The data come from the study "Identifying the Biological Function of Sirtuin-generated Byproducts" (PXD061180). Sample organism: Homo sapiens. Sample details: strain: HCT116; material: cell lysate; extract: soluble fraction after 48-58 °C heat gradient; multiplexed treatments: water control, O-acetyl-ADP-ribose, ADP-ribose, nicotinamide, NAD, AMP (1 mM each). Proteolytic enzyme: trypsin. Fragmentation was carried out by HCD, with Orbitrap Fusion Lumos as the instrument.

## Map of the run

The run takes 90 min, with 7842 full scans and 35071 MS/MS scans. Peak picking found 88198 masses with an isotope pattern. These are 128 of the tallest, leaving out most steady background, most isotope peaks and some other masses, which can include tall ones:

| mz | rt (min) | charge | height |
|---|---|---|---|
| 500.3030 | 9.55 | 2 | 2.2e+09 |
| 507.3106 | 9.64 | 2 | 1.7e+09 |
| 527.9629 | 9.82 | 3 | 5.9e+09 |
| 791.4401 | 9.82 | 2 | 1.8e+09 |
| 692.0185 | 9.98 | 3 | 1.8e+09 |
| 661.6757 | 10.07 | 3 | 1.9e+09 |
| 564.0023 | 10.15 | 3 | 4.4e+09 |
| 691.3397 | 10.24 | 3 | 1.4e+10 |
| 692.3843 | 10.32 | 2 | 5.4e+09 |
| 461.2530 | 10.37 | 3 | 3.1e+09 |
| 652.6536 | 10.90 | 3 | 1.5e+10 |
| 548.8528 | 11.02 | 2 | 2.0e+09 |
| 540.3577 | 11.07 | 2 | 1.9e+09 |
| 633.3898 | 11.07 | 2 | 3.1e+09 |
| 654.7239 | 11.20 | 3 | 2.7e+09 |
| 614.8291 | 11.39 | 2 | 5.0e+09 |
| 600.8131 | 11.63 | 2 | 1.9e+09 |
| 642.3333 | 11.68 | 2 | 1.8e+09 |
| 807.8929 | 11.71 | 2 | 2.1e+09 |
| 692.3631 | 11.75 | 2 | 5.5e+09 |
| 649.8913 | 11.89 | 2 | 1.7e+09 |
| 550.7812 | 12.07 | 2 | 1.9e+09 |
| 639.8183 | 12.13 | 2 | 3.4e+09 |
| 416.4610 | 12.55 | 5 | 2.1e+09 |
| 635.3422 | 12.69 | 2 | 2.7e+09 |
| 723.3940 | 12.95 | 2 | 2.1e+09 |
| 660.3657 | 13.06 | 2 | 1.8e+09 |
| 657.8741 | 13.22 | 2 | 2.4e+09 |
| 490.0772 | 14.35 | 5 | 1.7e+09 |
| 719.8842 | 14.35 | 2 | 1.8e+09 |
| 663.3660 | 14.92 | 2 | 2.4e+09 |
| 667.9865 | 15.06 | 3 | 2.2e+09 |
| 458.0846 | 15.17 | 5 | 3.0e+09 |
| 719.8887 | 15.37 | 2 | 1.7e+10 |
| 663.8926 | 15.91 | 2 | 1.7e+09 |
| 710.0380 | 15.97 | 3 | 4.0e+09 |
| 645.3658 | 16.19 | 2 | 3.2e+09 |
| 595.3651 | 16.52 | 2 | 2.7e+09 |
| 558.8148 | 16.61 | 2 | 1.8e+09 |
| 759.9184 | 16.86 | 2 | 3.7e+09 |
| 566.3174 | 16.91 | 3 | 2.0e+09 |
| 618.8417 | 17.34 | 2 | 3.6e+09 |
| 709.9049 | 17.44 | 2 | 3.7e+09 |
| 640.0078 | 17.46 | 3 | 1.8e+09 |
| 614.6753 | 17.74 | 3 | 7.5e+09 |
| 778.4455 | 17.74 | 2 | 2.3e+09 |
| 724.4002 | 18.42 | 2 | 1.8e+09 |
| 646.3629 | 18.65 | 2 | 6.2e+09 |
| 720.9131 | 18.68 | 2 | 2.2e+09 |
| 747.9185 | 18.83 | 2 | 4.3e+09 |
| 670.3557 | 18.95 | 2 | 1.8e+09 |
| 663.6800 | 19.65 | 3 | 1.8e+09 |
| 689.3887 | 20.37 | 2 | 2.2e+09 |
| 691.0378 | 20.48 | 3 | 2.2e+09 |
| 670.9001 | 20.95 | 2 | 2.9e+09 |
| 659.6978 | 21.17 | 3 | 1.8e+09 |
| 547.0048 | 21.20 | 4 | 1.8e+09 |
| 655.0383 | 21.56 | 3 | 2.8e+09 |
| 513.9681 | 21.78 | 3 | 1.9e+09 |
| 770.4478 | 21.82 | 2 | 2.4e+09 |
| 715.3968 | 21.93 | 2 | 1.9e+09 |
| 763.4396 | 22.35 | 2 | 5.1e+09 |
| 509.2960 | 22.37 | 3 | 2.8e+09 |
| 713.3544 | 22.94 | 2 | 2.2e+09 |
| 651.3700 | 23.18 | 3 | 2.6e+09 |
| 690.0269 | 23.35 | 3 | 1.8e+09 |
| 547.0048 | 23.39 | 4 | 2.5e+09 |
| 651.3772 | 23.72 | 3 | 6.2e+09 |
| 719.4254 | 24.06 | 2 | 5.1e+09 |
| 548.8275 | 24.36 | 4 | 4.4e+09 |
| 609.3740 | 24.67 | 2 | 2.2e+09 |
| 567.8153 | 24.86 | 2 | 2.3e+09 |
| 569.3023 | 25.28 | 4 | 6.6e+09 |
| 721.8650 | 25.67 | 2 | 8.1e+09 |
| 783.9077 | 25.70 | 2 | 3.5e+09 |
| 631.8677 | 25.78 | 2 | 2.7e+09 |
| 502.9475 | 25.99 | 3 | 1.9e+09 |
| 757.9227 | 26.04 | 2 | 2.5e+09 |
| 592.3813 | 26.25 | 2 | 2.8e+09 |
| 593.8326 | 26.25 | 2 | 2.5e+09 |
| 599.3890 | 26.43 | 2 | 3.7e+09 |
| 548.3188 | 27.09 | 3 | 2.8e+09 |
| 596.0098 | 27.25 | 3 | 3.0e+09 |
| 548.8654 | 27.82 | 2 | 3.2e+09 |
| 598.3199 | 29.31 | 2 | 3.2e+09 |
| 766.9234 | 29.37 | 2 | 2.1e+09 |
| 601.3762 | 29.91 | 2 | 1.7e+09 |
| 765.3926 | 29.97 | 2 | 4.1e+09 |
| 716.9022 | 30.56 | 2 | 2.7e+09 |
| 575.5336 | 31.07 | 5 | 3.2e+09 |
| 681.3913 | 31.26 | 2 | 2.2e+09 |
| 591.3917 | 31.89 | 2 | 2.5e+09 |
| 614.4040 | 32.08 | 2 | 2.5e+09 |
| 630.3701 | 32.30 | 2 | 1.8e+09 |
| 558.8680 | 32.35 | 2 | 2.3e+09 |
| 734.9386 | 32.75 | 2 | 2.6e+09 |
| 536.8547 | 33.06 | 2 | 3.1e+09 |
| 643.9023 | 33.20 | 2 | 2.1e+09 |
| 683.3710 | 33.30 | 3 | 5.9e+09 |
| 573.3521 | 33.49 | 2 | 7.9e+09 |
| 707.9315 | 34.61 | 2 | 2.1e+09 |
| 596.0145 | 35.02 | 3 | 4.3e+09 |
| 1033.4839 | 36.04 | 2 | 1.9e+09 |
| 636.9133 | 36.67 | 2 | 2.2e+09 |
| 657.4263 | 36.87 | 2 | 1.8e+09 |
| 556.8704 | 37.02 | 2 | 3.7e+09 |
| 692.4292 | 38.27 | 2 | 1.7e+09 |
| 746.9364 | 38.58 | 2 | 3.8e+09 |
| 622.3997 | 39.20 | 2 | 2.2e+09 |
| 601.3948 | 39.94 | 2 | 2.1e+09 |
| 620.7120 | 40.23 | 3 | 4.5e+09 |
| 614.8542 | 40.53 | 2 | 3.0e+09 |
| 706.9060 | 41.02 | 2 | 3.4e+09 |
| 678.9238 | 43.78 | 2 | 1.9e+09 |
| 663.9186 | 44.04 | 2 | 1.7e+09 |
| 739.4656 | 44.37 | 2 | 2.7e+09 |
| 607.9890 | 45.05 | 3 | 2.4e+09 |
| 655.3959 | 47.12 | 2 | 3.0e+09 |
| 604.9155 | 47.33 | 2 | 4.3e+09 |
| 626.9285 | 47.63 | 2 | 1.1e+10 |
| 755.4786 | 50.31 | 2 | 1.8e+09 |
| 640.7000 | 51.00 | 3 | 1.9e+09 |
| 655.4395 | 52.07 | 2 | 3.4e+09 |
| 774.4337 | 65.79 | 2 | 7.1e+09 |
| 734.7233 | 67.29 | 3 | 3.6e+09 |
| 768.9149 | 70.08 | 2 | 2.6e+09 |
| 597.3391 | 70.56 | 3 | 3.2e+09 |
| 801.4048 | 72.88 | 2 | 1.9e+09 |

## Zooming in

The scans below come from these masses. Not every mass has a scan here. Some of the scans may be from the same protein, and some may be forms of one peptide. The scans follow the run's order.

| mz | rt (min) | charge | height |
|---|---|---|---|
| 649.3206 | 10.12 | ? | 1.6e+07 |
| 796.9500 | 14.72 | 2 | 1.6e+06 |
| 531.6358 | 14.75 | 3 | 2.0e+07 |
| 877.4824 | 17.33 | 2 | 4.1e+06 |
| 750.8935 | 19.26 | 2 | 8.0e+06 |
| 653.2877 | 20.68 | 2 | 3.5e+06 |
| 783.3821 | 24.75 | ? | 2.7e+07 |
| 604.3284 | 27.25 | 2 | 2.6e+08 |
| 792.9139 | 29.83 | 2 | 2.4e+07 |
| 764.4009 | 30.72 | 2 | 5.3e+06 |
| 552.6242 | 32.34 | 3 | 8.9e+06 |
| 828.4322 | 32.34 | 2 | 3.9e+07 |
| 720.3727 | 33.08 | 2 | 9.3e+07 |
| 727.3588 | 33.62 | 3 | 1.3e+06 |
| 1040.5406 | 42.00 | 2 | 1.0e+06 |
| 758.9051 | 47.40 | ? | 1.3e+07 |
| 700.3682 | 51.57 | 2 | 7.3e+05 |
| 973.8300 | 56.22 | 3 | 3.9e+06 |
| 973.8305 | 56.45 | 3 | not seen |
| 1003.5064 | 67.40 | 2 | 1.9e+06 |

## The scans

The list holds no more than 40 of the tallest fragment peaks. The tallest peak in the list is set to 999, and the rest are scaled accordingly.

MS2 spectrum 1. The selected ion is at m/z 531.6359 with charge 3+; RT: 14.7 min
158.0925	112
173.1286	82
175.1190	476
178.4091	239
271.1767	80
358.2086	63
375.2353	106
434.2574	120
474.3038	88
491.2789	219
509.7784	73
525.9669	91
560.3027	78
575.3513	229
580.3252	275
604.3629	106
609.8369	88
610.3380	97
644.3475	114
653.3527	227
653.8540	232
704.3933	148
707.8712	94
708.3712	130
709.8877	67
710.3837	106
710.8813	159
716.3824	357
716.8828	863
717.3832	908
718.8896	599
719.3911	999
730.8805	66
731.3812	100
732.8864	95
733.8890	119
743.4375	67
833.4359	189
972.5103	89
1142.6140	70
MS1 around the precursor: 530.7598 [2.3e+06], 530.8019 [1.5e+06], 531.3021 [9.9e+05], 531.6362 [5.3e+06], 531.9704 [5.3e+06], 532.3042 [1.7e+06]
Best candidate: [TMTpro]-EGIREETVSLR
ID confidence: 0.99
From: Proteasome subunit beta type-1 (PSMB1, P20618)
Interpreted peaks:
m/z 175.1190: y1
m/z 580.3252: y10²⁺
m/z 653.8540: b9²⁺ isotope
m/z 575.3513: y5
m/z 653.3527: b9²⁺
m/z 491.2789: b2
m/z 833.4359: y7
m/z 710.8813: b10²⁺ 2nd isotope
m/z 704.3933: y6
m/z 434.2574: b1
m/z 644.3475: b9-H2O²⁺
m/z 158.0925: y1-NH3
m/z 710.3837: b10²⁺ isotope
m/z 375.2353: y3
m/z 604.3629: b3
m/z 610.3380: b8²⁺ isotope
m/z 972.5103: y8-NH3
m/z 609.8369: b8²⁺
m/z 474.3038: y4
m/z 271.1767: y2-NH3
m/z 560.3027: b7²⁺
m/z 509.7784: b6²⁺
m/z 1142.6140: y10-NH3
m/z 743.4375: b4-NH3
m/z 709.8877: b10²⁺
m/z 358.2086: y3-NH3

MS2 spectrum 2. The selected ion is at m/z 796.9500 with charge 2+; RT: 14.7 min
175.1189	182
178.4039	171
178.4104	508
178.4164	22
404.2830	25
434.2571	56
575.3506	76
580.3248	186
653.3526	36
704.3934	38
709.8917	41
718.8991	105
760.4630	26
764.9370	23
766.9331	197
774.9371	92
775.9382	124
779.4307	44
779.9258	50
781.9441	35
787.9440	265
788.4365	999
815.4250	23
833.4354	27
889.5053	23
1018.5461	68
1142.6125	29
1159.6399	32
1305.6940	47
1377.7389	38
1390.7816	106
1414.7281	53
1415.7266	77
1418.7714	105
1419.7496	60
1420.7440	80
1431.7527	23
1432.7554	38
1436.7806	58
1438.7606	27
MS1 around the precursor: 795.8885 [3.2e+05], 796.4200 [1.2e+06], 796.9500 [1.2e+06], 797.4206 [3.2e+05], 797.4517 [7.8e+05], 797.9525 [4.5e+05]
The same neutral mass as scan 1, at another charge and at about the same time. Shared peaks include scan 1's b1, b9²⁺, b10²⁺, y1, y5, y6, y7 and y10²⁺.
Best candidate: [TMTpro]-EGIREETVSLR
ID confidence: 0.99
From: Proteasome subunit beta type-1 (PSMB1, P20618)
Interpreted peaks:
m/z 788.4365: p-NH3²⁺
m/z 787.9440: p-H2O²⁺
m/z 580.3248: y10²⁺
m/z 175.1189: y1
m/z 1390.7816: a10
m/z 1418.7714: b10
m/z 575.3506: y5
m/z 1018.5461: b6
m/z 434.2571: b1
m/z 1305.6940: b9
m/z 709.8917: b10²⁺
m/z 704.3934: y6
m/z 653.3526: b9²⁺
m/z 1159.6399: y10
m/z 1142.6125: y10-NH3
m/z 833.4354: y7
m/z 760.4630: b4
m/z 815.4250: y7-H2O
m/z 889.5053: b5

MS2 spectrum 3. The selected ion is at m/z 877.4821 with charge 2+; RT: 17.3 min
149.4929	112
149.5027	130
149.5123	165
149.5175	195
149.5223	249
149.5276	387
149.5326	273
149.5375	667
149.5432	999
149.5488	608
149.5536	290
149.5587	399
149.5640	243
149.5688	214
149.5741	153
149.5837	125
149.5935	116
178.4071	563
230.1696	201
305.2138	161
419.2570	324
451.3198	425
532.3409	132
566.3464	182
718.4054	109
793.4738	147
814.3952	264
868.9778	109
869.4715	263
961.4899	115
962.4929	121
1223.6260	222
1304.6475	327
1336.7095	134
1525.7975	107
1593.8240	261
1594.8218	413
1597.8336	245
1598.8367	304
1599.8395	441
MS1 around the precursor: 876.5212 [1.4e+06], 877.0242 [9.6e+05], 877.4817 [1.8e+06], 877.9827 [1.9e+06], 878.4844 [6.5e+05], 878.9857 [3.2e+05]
Best candidate: [TMTpro]-NIGENEGGIDK[TMTpro]
ID confidence: 0.90
From: 1,4-alpha-glucan-branching enzyme (GBE1, Q04446)
Interpreted peaks:
m/z 451.3198: y1
m/z 419.2570: b1
m/z 566.3464: y2
m/z 305.2138: cleaved tag
m/z 793.4738: y5
m/z 532.3409: b2
m/z 962.4929: b6 isotope
m/z 961.4899: b6
m/z 718.4054: b4

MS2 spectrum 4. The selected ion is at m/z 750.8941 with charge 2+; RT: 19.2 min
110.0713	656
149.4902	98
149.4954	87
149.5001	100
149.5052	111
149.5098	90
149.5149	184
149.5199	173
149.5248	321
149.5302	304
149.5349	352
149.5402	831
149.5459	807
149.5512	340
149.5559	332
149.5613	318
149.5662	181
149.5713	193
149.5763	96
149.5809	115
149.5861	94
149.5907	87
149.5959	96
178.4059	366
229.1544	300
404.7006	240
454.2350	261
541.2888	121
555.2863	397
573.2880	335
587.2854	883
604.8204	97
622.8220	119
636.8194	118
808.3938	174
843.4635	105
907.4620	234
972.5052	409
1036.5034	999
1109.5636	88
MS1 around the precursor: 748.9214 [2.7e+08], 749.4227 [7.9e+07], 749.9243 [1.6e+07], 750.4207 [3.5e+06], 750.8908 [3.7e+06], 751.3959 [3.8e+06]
Best candidate: [TMTpro]-NM[Oxidation]QNVEHVPL
ID confidence: 0.99
From: Proteasome subunit beta type-1 (PSMB1, P20618)
Interpreted peaks:
m/z 1036.5034: b6
m/z 587.2854: b7²⁺
m/z 110.0713: Imm-H
m/z 972.5052: b6-CH4SO
m/z 229.1544: y2
m/z 907.4620: b5
m/z 808.3938: b4
m/z 636.8194: b8²⁺
m/z 843.4635: b5-CH4SO
m/z 1109.5636: b7-CH4SO

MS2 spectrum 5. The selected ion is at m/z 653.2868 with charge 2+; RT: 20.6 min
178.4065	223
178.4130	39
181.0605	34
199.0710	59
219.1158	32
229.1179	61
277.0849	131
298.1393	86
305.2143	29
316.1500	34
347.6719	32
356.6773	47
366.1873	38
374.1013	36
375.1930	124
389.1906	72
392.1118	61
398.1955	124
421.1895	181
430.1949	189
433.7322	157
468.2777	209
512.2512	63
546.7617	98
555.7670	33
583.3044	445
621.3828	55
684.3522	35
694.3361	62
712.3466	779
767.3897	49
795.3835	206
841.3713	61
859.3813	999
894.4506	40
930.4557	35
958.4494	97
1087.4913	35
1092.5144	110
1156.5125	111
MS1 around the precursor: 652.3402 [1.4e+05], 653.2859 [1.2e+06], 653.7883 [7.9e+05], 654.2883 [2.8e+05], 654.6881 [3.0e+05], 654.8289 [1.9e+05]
Best candidate: unknown

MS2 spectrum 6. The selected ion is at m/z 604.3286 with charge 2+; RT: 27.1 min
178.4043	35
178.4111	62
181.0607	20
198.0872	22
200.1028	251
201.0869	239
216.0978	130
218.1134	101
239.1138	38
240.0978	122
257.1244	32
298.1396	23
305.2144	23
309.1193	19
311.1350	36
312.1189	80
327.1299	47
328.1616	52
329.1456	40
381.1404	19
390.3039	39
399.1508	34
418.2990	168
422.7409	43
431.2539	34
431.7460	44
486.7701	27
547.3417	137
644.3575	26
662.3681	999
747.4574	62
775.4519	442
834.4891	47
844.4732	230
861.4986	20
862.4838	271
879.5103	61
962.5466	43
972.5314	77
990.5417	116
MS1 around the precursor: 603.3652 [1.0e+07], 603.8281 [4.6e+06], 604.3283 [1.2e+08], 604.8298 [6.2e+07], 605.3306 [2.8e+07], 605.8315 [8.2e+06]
Best candidate: [TMTpro]-IEDLSQQA
ID confidence: 0.99
From: Nascent polypeptide-associated complex subunit alpha (NACA, Q13765)
Interpreted peaks:
m/z 662.3681: b3
m/z 775.4519: b4
m/z 862.4838: b5
m/z 200.1028: y2-H2O
m/z 201.0869: y2-NH3
m/z 844.4732: b5-H2O
m/z 418.2990: b1
m/z 547.3417: b2
m/z 216.0978: SQ internal
m/z 990.5417: b6
m/z 218.1134: y2
m/z 972.5314: b6-H2O
m/z 747.4574: a4
m/z 328.1616: y3-H2O
m/z 834.4891: a5
m/z 962.5466: a6
m/z 329.1456: y3-NH3
m/z 390.3039: a1
m/z 257.1244: QQ internal
m/z 644.3575: b3-H2O
m/z 305.2144: cleaved tag
m/z 198.0872: SQ-H2O internal

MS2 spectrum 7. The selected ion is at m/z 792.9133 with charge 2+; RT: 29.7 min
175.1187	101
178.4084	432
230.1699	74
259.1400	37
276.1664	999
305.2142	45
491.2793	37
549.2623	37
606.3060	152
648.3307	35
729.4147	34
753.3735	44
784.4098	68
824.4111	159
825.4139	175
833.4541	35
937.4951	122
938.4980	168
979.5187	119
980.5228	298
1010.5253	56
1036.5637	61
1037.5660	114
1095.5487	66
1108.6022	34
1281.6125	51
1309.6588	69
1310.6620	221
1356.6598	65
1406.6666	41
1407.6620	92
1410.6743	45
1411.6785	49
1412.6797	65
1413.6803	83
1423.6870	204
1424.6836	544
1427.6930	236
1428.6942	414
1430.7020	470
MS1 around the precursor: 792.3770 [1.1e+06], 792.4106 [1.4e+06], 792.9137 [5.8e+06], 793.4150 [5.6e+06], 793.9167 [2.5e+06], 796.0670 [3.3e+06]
Best candidate: [TMTpro]-GEDFAIVASDTR
ID confidence: 0.99
From: Proteasome subunit beta type-1 (PSMB1, P20618)
Interpreted peaks:
m/z 276.1664: y2
m/z 824.4111: b5
m/z 606.3060: b3
m/z 937.4951: b6
m/z 979.5187: y9
m/z 175.1187: y1
m/z 1309.6588: b10
m/z 1036.5637: b7
m/z 305.2142: cleaved tag
m/z 753.3735: b4
m/z 491.2793: b2
m/z 259.1400: y2-NH3
m/z 549.2623: y5
m/z 648.3307: y6

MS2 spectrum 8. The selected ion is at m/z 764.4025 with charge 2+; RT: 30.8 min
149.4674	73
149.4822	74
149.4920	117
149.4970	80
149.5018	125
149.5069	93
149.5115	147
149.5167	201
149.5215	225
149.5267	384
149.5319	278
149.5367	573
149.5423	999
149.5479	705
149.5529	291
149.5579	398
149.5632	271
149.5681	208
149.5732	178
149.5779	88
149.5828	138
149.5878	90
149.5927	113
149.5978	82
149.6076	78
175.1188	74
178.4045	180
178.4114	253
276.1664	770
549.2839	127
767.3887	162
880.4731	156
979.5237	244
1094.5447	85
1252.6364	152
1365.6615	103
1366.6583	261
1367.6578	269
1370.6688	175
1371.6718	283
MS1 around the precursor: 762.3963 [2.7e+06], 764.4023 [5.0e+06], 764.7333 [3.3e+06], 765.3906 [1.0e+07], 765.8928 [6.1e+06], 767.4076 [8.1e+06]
Compared with scan 7, this peptide measures about 57.02 Da lighter. The peaks in common include that scan's y1 and y2. Shifted by that mass: that scan's b3 to 549.2839 (b2 here), b5 to 767.3887 (b4 here), b6 to 880.4731 (b5 here), b10 to 1252.6364 (b9 here).
Best candidate: [TMTpro]-EDFAIVASDTR
ID confidence: 0.99
From: Proteasome subunit beta type-1 (PSMB1, P20618)
Interpreted peaks:
m/z 276.1664: y2
m/z 767.3887: b4
m/z 880.4731: b5
m/z 1252.6364: b9
m/z 549.2839: b2
m/z 1094.5447: y10
m/z 175.1188: y1

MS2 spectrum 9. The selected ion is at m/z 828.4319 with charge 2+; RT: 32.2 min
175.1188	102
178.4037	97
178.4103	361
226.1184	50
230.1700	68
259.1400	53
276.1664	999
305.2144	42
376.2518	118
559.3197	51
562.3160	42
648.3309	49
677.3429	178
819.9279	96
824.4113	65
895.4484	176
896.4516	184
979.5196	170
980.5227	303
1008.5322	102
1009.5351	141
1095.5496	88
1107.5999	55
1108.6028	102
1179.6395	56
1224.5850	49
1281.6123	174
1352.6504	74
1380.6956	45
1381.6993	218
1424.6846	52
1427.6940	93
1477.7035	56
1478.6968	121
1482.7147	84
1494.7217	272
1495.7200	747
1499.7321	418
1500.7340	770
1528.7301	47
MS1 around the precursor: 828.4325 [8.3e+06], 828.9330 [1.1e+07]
Relative to scan 7, the neutral mass is about 71.04 Da heavier. The peaks in common include that scan's y1, y2, y6 and y9. Moved by the same mass: that scan's b2 to 562.3160 (b3 here), b3 to 677.3429 (b4 here), b4 to 824.4113 (b5 here), b5 to 895.4484 (b6 here), b6 to 1008.5322 (b7 here).
Best candidate: [TMTpro]-AGEDFAIVASDTR
ID confidence: 0.99
From: Proteasome subunit beta type-1 (PSMB1, P20618)
Interpreted peaks:
m/z 276.1664: y2
m/z 896.4516: b6 isotope
m/z 677.3429: b4
m/z 895.4484: b6
m/z 979.5196: y9
m/z 376.2518: b1
m/z 175.1188: y1
m/z 1008.5322: b7
m/z 824.4113: b5
m/z 1107.5999: b8
m/z 259.1400: y2-NH3
m/z 648.3309: y6
m/z 1380.6956: b11
m/z 305.2144: cleaved tag
m/z 562.3160: b3

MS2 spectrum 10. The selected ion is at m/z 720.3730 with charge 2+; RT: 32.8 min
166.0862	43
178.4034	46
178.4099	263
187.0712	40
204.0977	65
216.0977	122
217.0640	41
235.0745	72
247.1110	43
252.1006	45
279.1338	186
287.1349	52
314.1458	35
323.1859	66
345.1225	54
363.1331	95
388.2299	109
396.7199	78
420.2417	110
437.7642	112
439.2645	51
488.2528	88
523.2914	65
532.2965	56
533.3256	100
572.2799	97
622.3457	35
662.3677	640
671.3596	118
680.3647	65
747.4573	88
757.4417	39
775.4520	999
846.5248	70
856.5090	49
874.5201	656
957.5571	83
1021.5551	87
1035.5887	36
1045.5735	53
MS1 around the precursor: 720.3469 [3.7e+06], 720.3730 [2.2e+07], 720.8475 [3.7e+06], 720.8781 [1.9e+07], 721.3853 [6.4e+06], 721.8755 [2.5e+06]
Best candidate: [TMTpro]-DIELVM[Oxidation]SQAN
ID confidence: 0.99
From: Nascent polypeptide-associated complex subunit alpha (NACA, Q13765)
Interpreted peaks:
m/z 775.4520: b4
m/z 874.5201: b5
m/z 662.3677: b3
m/z 216.0977: SQ internal
m/z 420.2417: b1
m/z 533.3256: b2
m/z 363.1331: M[Oxidation]SQ internal
m/z 747.4573: a4
m/z 1021.5551: b6
m/z 957.5571: b6-CH4SO
m/z 235.0745: M[Oxidation]S internal
m/z 846.5248: a5
m/z 204.0977: y2
m/z 345.1225: M[Oxidation]SQ-H2O internal
m/z 287.1349: SQA internal
m/z 856.5090: b5-H2O
m/z 247.1110: VM[Oxidation] internal
m/z 217.0640: M[Oxidation]S-H2O internal
m/z 187.0712: y2-NH3
m/z 757.4417: b4-H2O
m/z 314.1458: y3-H2O

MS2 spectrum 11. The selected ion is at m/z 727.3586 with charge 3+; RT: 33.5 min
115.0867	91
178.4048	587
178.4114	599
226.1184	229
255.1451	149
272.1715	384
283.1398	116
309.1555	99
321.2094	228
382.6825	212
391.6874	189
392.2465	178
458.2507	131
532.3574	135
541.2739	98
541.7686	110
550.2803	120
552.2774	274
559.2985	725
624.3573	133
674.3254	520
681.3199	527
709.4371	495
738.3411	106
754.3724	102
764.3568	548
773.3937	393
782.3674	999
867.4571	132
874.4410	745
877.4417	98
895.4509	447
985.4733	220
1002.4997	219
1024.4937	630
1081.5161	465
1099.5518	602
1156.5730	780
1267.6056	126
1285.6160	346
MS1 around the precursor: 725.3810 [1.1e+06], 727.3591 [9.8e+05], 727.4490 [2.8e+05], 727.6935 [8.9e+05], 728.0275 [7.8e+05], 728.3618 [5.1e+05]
Best candidate: [TMTpro]-SC[Carbamidomethyl]ETLEGPQTVDTWPR
ID confidence: 0.99
From: SAM and SH3 domain-containing protein 1 (SASH1, O94885)
Interpreted peaks:
m/z 782.3674: b4
m/z 1156.5730: y10
m/z 874.4410: y7
m/z 559.2985: y4
m/z 1024.4937: b6
m/z 1099.5518: y9
m/z 764.3568: b4-H2O
m/z 681.3199: b3
m/z 674.3254: y5
m/z 1081.5161: b7
m/z 895.4509: b5
m/z 773.3937: y6
m/z 272.1715: y2
m/z 1285.6160: y11
m/z 552.2774: b2
m/z 226.1184: PQ internal
m/z 985.4733: y8-NH3
m/z 1002.4997: y8
m/z 392.2465: b1
m/z 255.1451: y2-NH3
m/z 867.4571: a5
m/z 458.2507: y3
m/z 1267.6056: y11-H2O
m/z 550.2803: y9²⁺
m/z 283.1398: GPQ internal
m/z 541.7686: y9-NH3²⁺
m/z 754.3724: a4
m/z 877.4417: b5-H2O
m/z 541.2739: y9-H2O²⁺

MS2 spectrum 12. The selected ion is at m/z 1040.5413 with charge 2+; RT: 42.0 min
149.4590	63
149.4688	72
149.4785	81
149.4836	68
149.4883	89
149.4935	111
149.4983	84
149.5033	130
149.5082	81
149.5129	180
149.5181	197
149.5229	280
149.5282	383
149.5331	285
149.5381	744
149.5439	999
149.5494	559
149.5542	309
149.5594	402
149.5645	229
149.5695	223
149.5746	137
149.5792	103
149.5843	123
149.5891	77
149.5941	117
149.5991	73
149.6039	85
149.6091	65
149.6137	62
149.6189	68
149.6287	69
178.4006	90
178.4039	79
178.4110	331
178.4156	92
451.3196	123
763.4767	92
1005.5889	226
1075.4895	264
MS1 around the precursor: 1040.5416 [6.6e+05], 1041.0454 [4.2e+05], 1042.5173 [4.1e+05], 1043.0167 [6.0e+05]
Best candidate: [TMTpro]-YESFEDPAGTIDK[TMTpro]
ID confidence: 0.60
From: Neurobeachin-like protein 2 (NBEAL2, Q6ZNJ1), if the peptide is right
Interpreted peaks:
m/z 1075.4895: b6
m/z 1005.5889: y7
m/z 451.3196: y1

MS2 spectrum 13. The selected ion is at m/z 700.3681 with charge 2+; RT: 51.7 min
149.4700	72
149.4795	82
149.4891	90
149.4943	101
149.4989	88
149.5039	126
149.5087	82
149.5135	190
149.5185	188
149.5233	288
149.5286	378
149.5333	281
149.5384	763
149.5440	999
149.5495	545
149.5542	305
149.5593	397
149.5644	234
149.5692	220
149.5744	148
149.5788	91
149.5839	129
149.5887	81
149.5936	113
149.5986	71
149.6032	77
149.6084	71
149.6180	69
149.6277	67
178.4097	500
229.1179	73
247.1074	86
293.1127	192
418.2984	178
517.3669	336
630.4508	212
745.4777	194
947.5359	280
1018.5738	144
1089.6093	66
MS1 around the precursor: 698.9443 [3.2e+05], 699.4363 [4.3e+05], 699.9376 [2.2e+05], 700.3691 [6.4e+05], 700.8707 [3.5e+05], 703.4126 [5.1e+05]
Best candidate: [TMTpro]-IVLDSDAAEY
ID confidence: 0.99
From: 1,4-alpha-glucan-branching enzyme (GBE1, Q04446)
Interpreted peaks:
m/z 517.3669: b2
m/z 947.5359: b6
m/z 630.4508: b3
m/z 745.4777: b4
m/z 293.1127: y2-H2O
m/z 418.2984: b1
m/z 1018.5738: b7
m/z 1089.6093: b8

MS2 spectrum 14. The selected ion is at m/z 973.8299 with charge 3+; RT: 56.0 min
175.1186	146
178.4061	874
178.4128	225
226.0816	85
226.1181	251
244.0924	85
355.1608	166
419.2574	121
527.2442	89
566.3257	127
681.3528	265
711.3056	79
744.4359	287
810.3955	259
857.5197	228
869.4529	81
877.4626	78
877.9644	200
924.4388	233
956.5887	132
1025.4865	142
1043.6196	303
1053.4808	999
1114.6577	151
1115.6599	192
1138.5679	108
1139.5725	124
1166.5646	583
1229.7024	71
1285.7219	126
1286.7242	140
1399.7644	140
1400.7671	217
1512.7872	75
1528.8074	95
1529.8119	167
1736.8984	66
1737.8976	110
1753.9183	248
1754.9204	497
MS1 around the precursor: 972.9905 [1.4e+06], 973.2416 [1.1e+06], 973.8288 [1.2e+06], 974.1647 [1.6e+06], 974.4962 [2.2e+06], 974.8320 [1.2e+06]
Best candidate: [TMTpro]-NFDENEIPQENGNASVISQQIIR
ID confidence: 0.99
From: Vasculin (GPBP1, Q86WP2)
Interpreted peaks:
m/z 1053.4808: b6
m/z 1166.5646: b7
m/z 1754.9204: y16 isotope
m/z 1043.6196: y9
m/z 744.4359: y6
m/z 681.3528: b3
m/z 810.3955: b4
m/z 226.1181: PQ internal
m/z 1753.9183: y16
m/z 924.4388: b5
m/z 857.5197: y7
m/z 1400.7671: y13 isotope
m/z 1115.6599: y10 isotope
m/z 1529.8119: y14 isotope
m/z 355.1608: PQE internal
m/z 1114.6577: y10
m/z 175.1186: y1
m/z 1025.4865: a6
m/z 1286.7242: y12 isotope
m/z 1399.7644: y13
m/z 956.5887: y8
m/z 566.3257: b2
m/z 1285.7219: y12
m/z 1139.5725: a7 isotope
m/z 419.2574: b1
m/z 1737.8976: y16-NH3 isotope
m/z 1138.5679: a7
m/z 1528.8074: y14
m/z 226.0816: EN-H2O internal
m/z 244.0924: EN internal
m/z 877.4626: y16²⁺
m/z 1736.8984: y16-NH3

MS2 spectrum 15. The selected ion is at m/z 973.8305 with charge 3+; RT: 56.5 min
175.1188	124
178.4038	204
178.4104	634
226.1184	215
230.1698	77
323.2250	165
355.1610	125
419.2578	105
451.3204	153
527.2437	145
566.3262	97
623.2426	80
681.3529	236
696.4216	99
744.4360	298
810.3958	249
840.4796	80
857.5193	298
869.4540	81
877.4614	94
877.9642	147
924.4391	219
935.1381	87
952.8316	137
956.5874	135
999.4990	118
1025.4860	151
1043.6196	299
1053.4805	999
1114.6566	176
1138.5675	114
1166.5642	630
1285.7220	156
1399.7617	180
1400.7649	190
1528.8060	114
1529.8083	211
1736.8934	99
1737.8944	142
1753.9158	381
Same precursor as scan 14 and at about the same time. Recurring here: that scan's y8, y9, y10, y12, y13, y14, y16 and y16²⁺.
Best candidate: [TMTpro]-NFDENEIPQENGNASVISQQIIR
ID confidence: 0.99
From: Vasculin (GPBP1, Q86WP2)
Interpreted peaks:
m/z 1053.4805: b6
m/z 1166.5642: b7
m/z 1753.9158: y16
m/z 1043.6196: y9
m/z 744.4360: y6
m/z 857.5193: y7
m/z 810.3958: b4
m/z 681.3529: b3
m/z 924.4391: b5
m/z 226.1184: PQ internal
m/z 1400.7649: y13 isotope
m/z 1399.7617: y13
m/z 1114.6566: y10
m/z 1285.7220: y12
m/z 1025.4860: a6
m/z 877.9642: y16²⁺ isotope
m/z 1737.8944: y16-NH3 isotope
m/z 956.5874: y8
m/z 355.1610: PQE internal
m/z 175.1188: y1
m/z 1138.5675: a7
m/z 1528.8060: y14
m/z 419.2578: b1
m/z 1736.8934: y16-NH3
m/z 566.3262: b2
m/z 877.4614: y16²⁺

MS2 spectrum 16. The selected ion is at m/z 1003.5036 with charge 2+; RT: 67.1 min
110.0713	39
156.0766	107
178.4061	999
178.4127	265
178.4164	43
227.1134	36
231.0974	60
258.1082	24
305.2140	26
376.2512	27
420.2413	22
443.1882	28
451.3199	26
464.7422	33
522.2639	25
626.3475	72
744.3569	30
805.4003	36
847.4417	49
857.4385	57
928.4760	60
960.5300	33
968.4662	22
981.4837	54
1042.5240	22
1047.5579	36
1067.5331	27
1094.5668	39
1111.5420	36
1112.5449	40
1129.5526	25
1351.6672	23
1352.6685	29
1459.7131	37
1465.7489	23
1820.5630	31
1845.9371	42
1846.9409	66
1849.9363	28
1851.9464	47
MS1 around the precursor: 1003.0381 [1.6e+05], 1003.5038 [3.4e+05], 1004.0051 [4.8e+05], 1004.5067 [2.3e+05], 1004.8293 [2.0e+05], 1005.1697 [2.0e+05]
Best candidate: [TMTpro]-YGTPEELQELVDTAH
ID confidence: 0.90
From: 1,4-alpha-glucan-branching enzyme (GBE1, Q04446)
Interpreted peaks:
m/z 156.0766: y1
m/z 626.3475: b3
m/z 981.4837: b6
m/z 110.0713: Imm-H
m/z 1094.5668: b7
m/z 227.1134: y2
m/z 1352.6685: b9 isotope
m/z 443.1882: y4
m/z 305.2140: cleaved tag
m/z 1351.6672: b9

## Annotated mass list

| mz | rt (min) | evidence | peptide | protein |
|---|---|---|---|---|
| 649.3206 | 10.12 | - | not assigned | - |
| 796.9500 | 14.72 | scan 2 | [TMTpro]-EGIREETVSLR | PSMB1 |
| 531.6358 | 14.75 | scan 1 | [TMTpro]-EGIREETVSLR | PSMB1 |
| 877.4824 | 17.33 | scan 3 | [TMTpro]-NIGENEGGIDK[TMTpro] | GBE1 |
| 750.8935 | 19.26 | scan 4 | [TMTpro]-NM[Oxidation]QNVEHVPL | PSMB1 |
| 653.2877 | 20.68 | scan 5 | not assigned | - |
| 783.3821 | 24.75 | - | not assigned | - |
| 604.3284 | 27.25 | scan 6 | [TMTpro]-IEDLSQQA | NACA |
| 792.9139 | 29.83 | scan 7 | [TMTpro]-GEDFAIVASDTR | PSMB1 |
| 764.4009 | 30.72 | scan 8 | [TMTpro]-EDFAIVASDTR | PSMB1 |
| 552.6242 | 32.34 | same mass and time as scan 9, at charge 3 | [TMTpro]-AGEDFAIVASDTR | PSMB1 |
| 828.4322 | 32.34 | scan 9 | [TMTpro]-AGEDFAIVASDTR | PSMB1 |
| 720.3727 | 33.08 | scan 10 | [TMTpro]-DIELVM[Oxidation]SQAN | NACA |
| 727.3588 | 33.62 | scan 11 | [TMTpro]-SC[Carbamidomethyl]ETLEGPQTVDTWPR | SASH1 |
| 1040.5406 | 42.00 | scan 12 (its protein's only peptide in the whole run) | [TMTpro]-YESFEDPAGTIDK[TMTpro] (uncertain) | NBEAL2, if the peptide is right (rests on one peptide) |
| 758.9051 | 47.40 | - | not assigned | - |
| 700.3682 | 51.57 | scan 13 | [TMTpro]-IVLDSDAAEY | GBE1 |
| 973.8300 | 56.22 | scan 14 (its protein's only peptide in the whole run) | [TMTpro]-NFDENEIPQENGNASVISQQIIR | GPBP1 (rests on one peptide) |
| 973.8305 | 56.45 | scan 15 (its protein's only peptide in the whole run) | [TMTpro]-NFDENEIPQENGNASVISQQIIR | GPBP1 (rests on one peptide) |
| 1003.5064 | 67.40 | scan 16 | [TMTpro]-YGTPEELQELVDTAH | GBE1 |

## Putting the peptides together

- Scans 1, 2, 4, 7, 8 and 9: 5 peptides of Proteasome subunit beta type-1 (PSMB1, P20618). These scans cover residues 44-56, 185-194 and 229-239 of its 241 residues.
- Scans 3, 13 and 16: 3 peptides of 1,4-alpha-glucan-branching enzyme (GBE1, Q04446). These scans cover residues 58-68, 263-277 and 648-657 of its 702 residues.
- Scans 6 and 10: 2 peptides of Nascent polypeptide-associated complex subunit alpha (NACA, Q13765). These scans cover residues 128-135 and 180-189 of its 215 residues.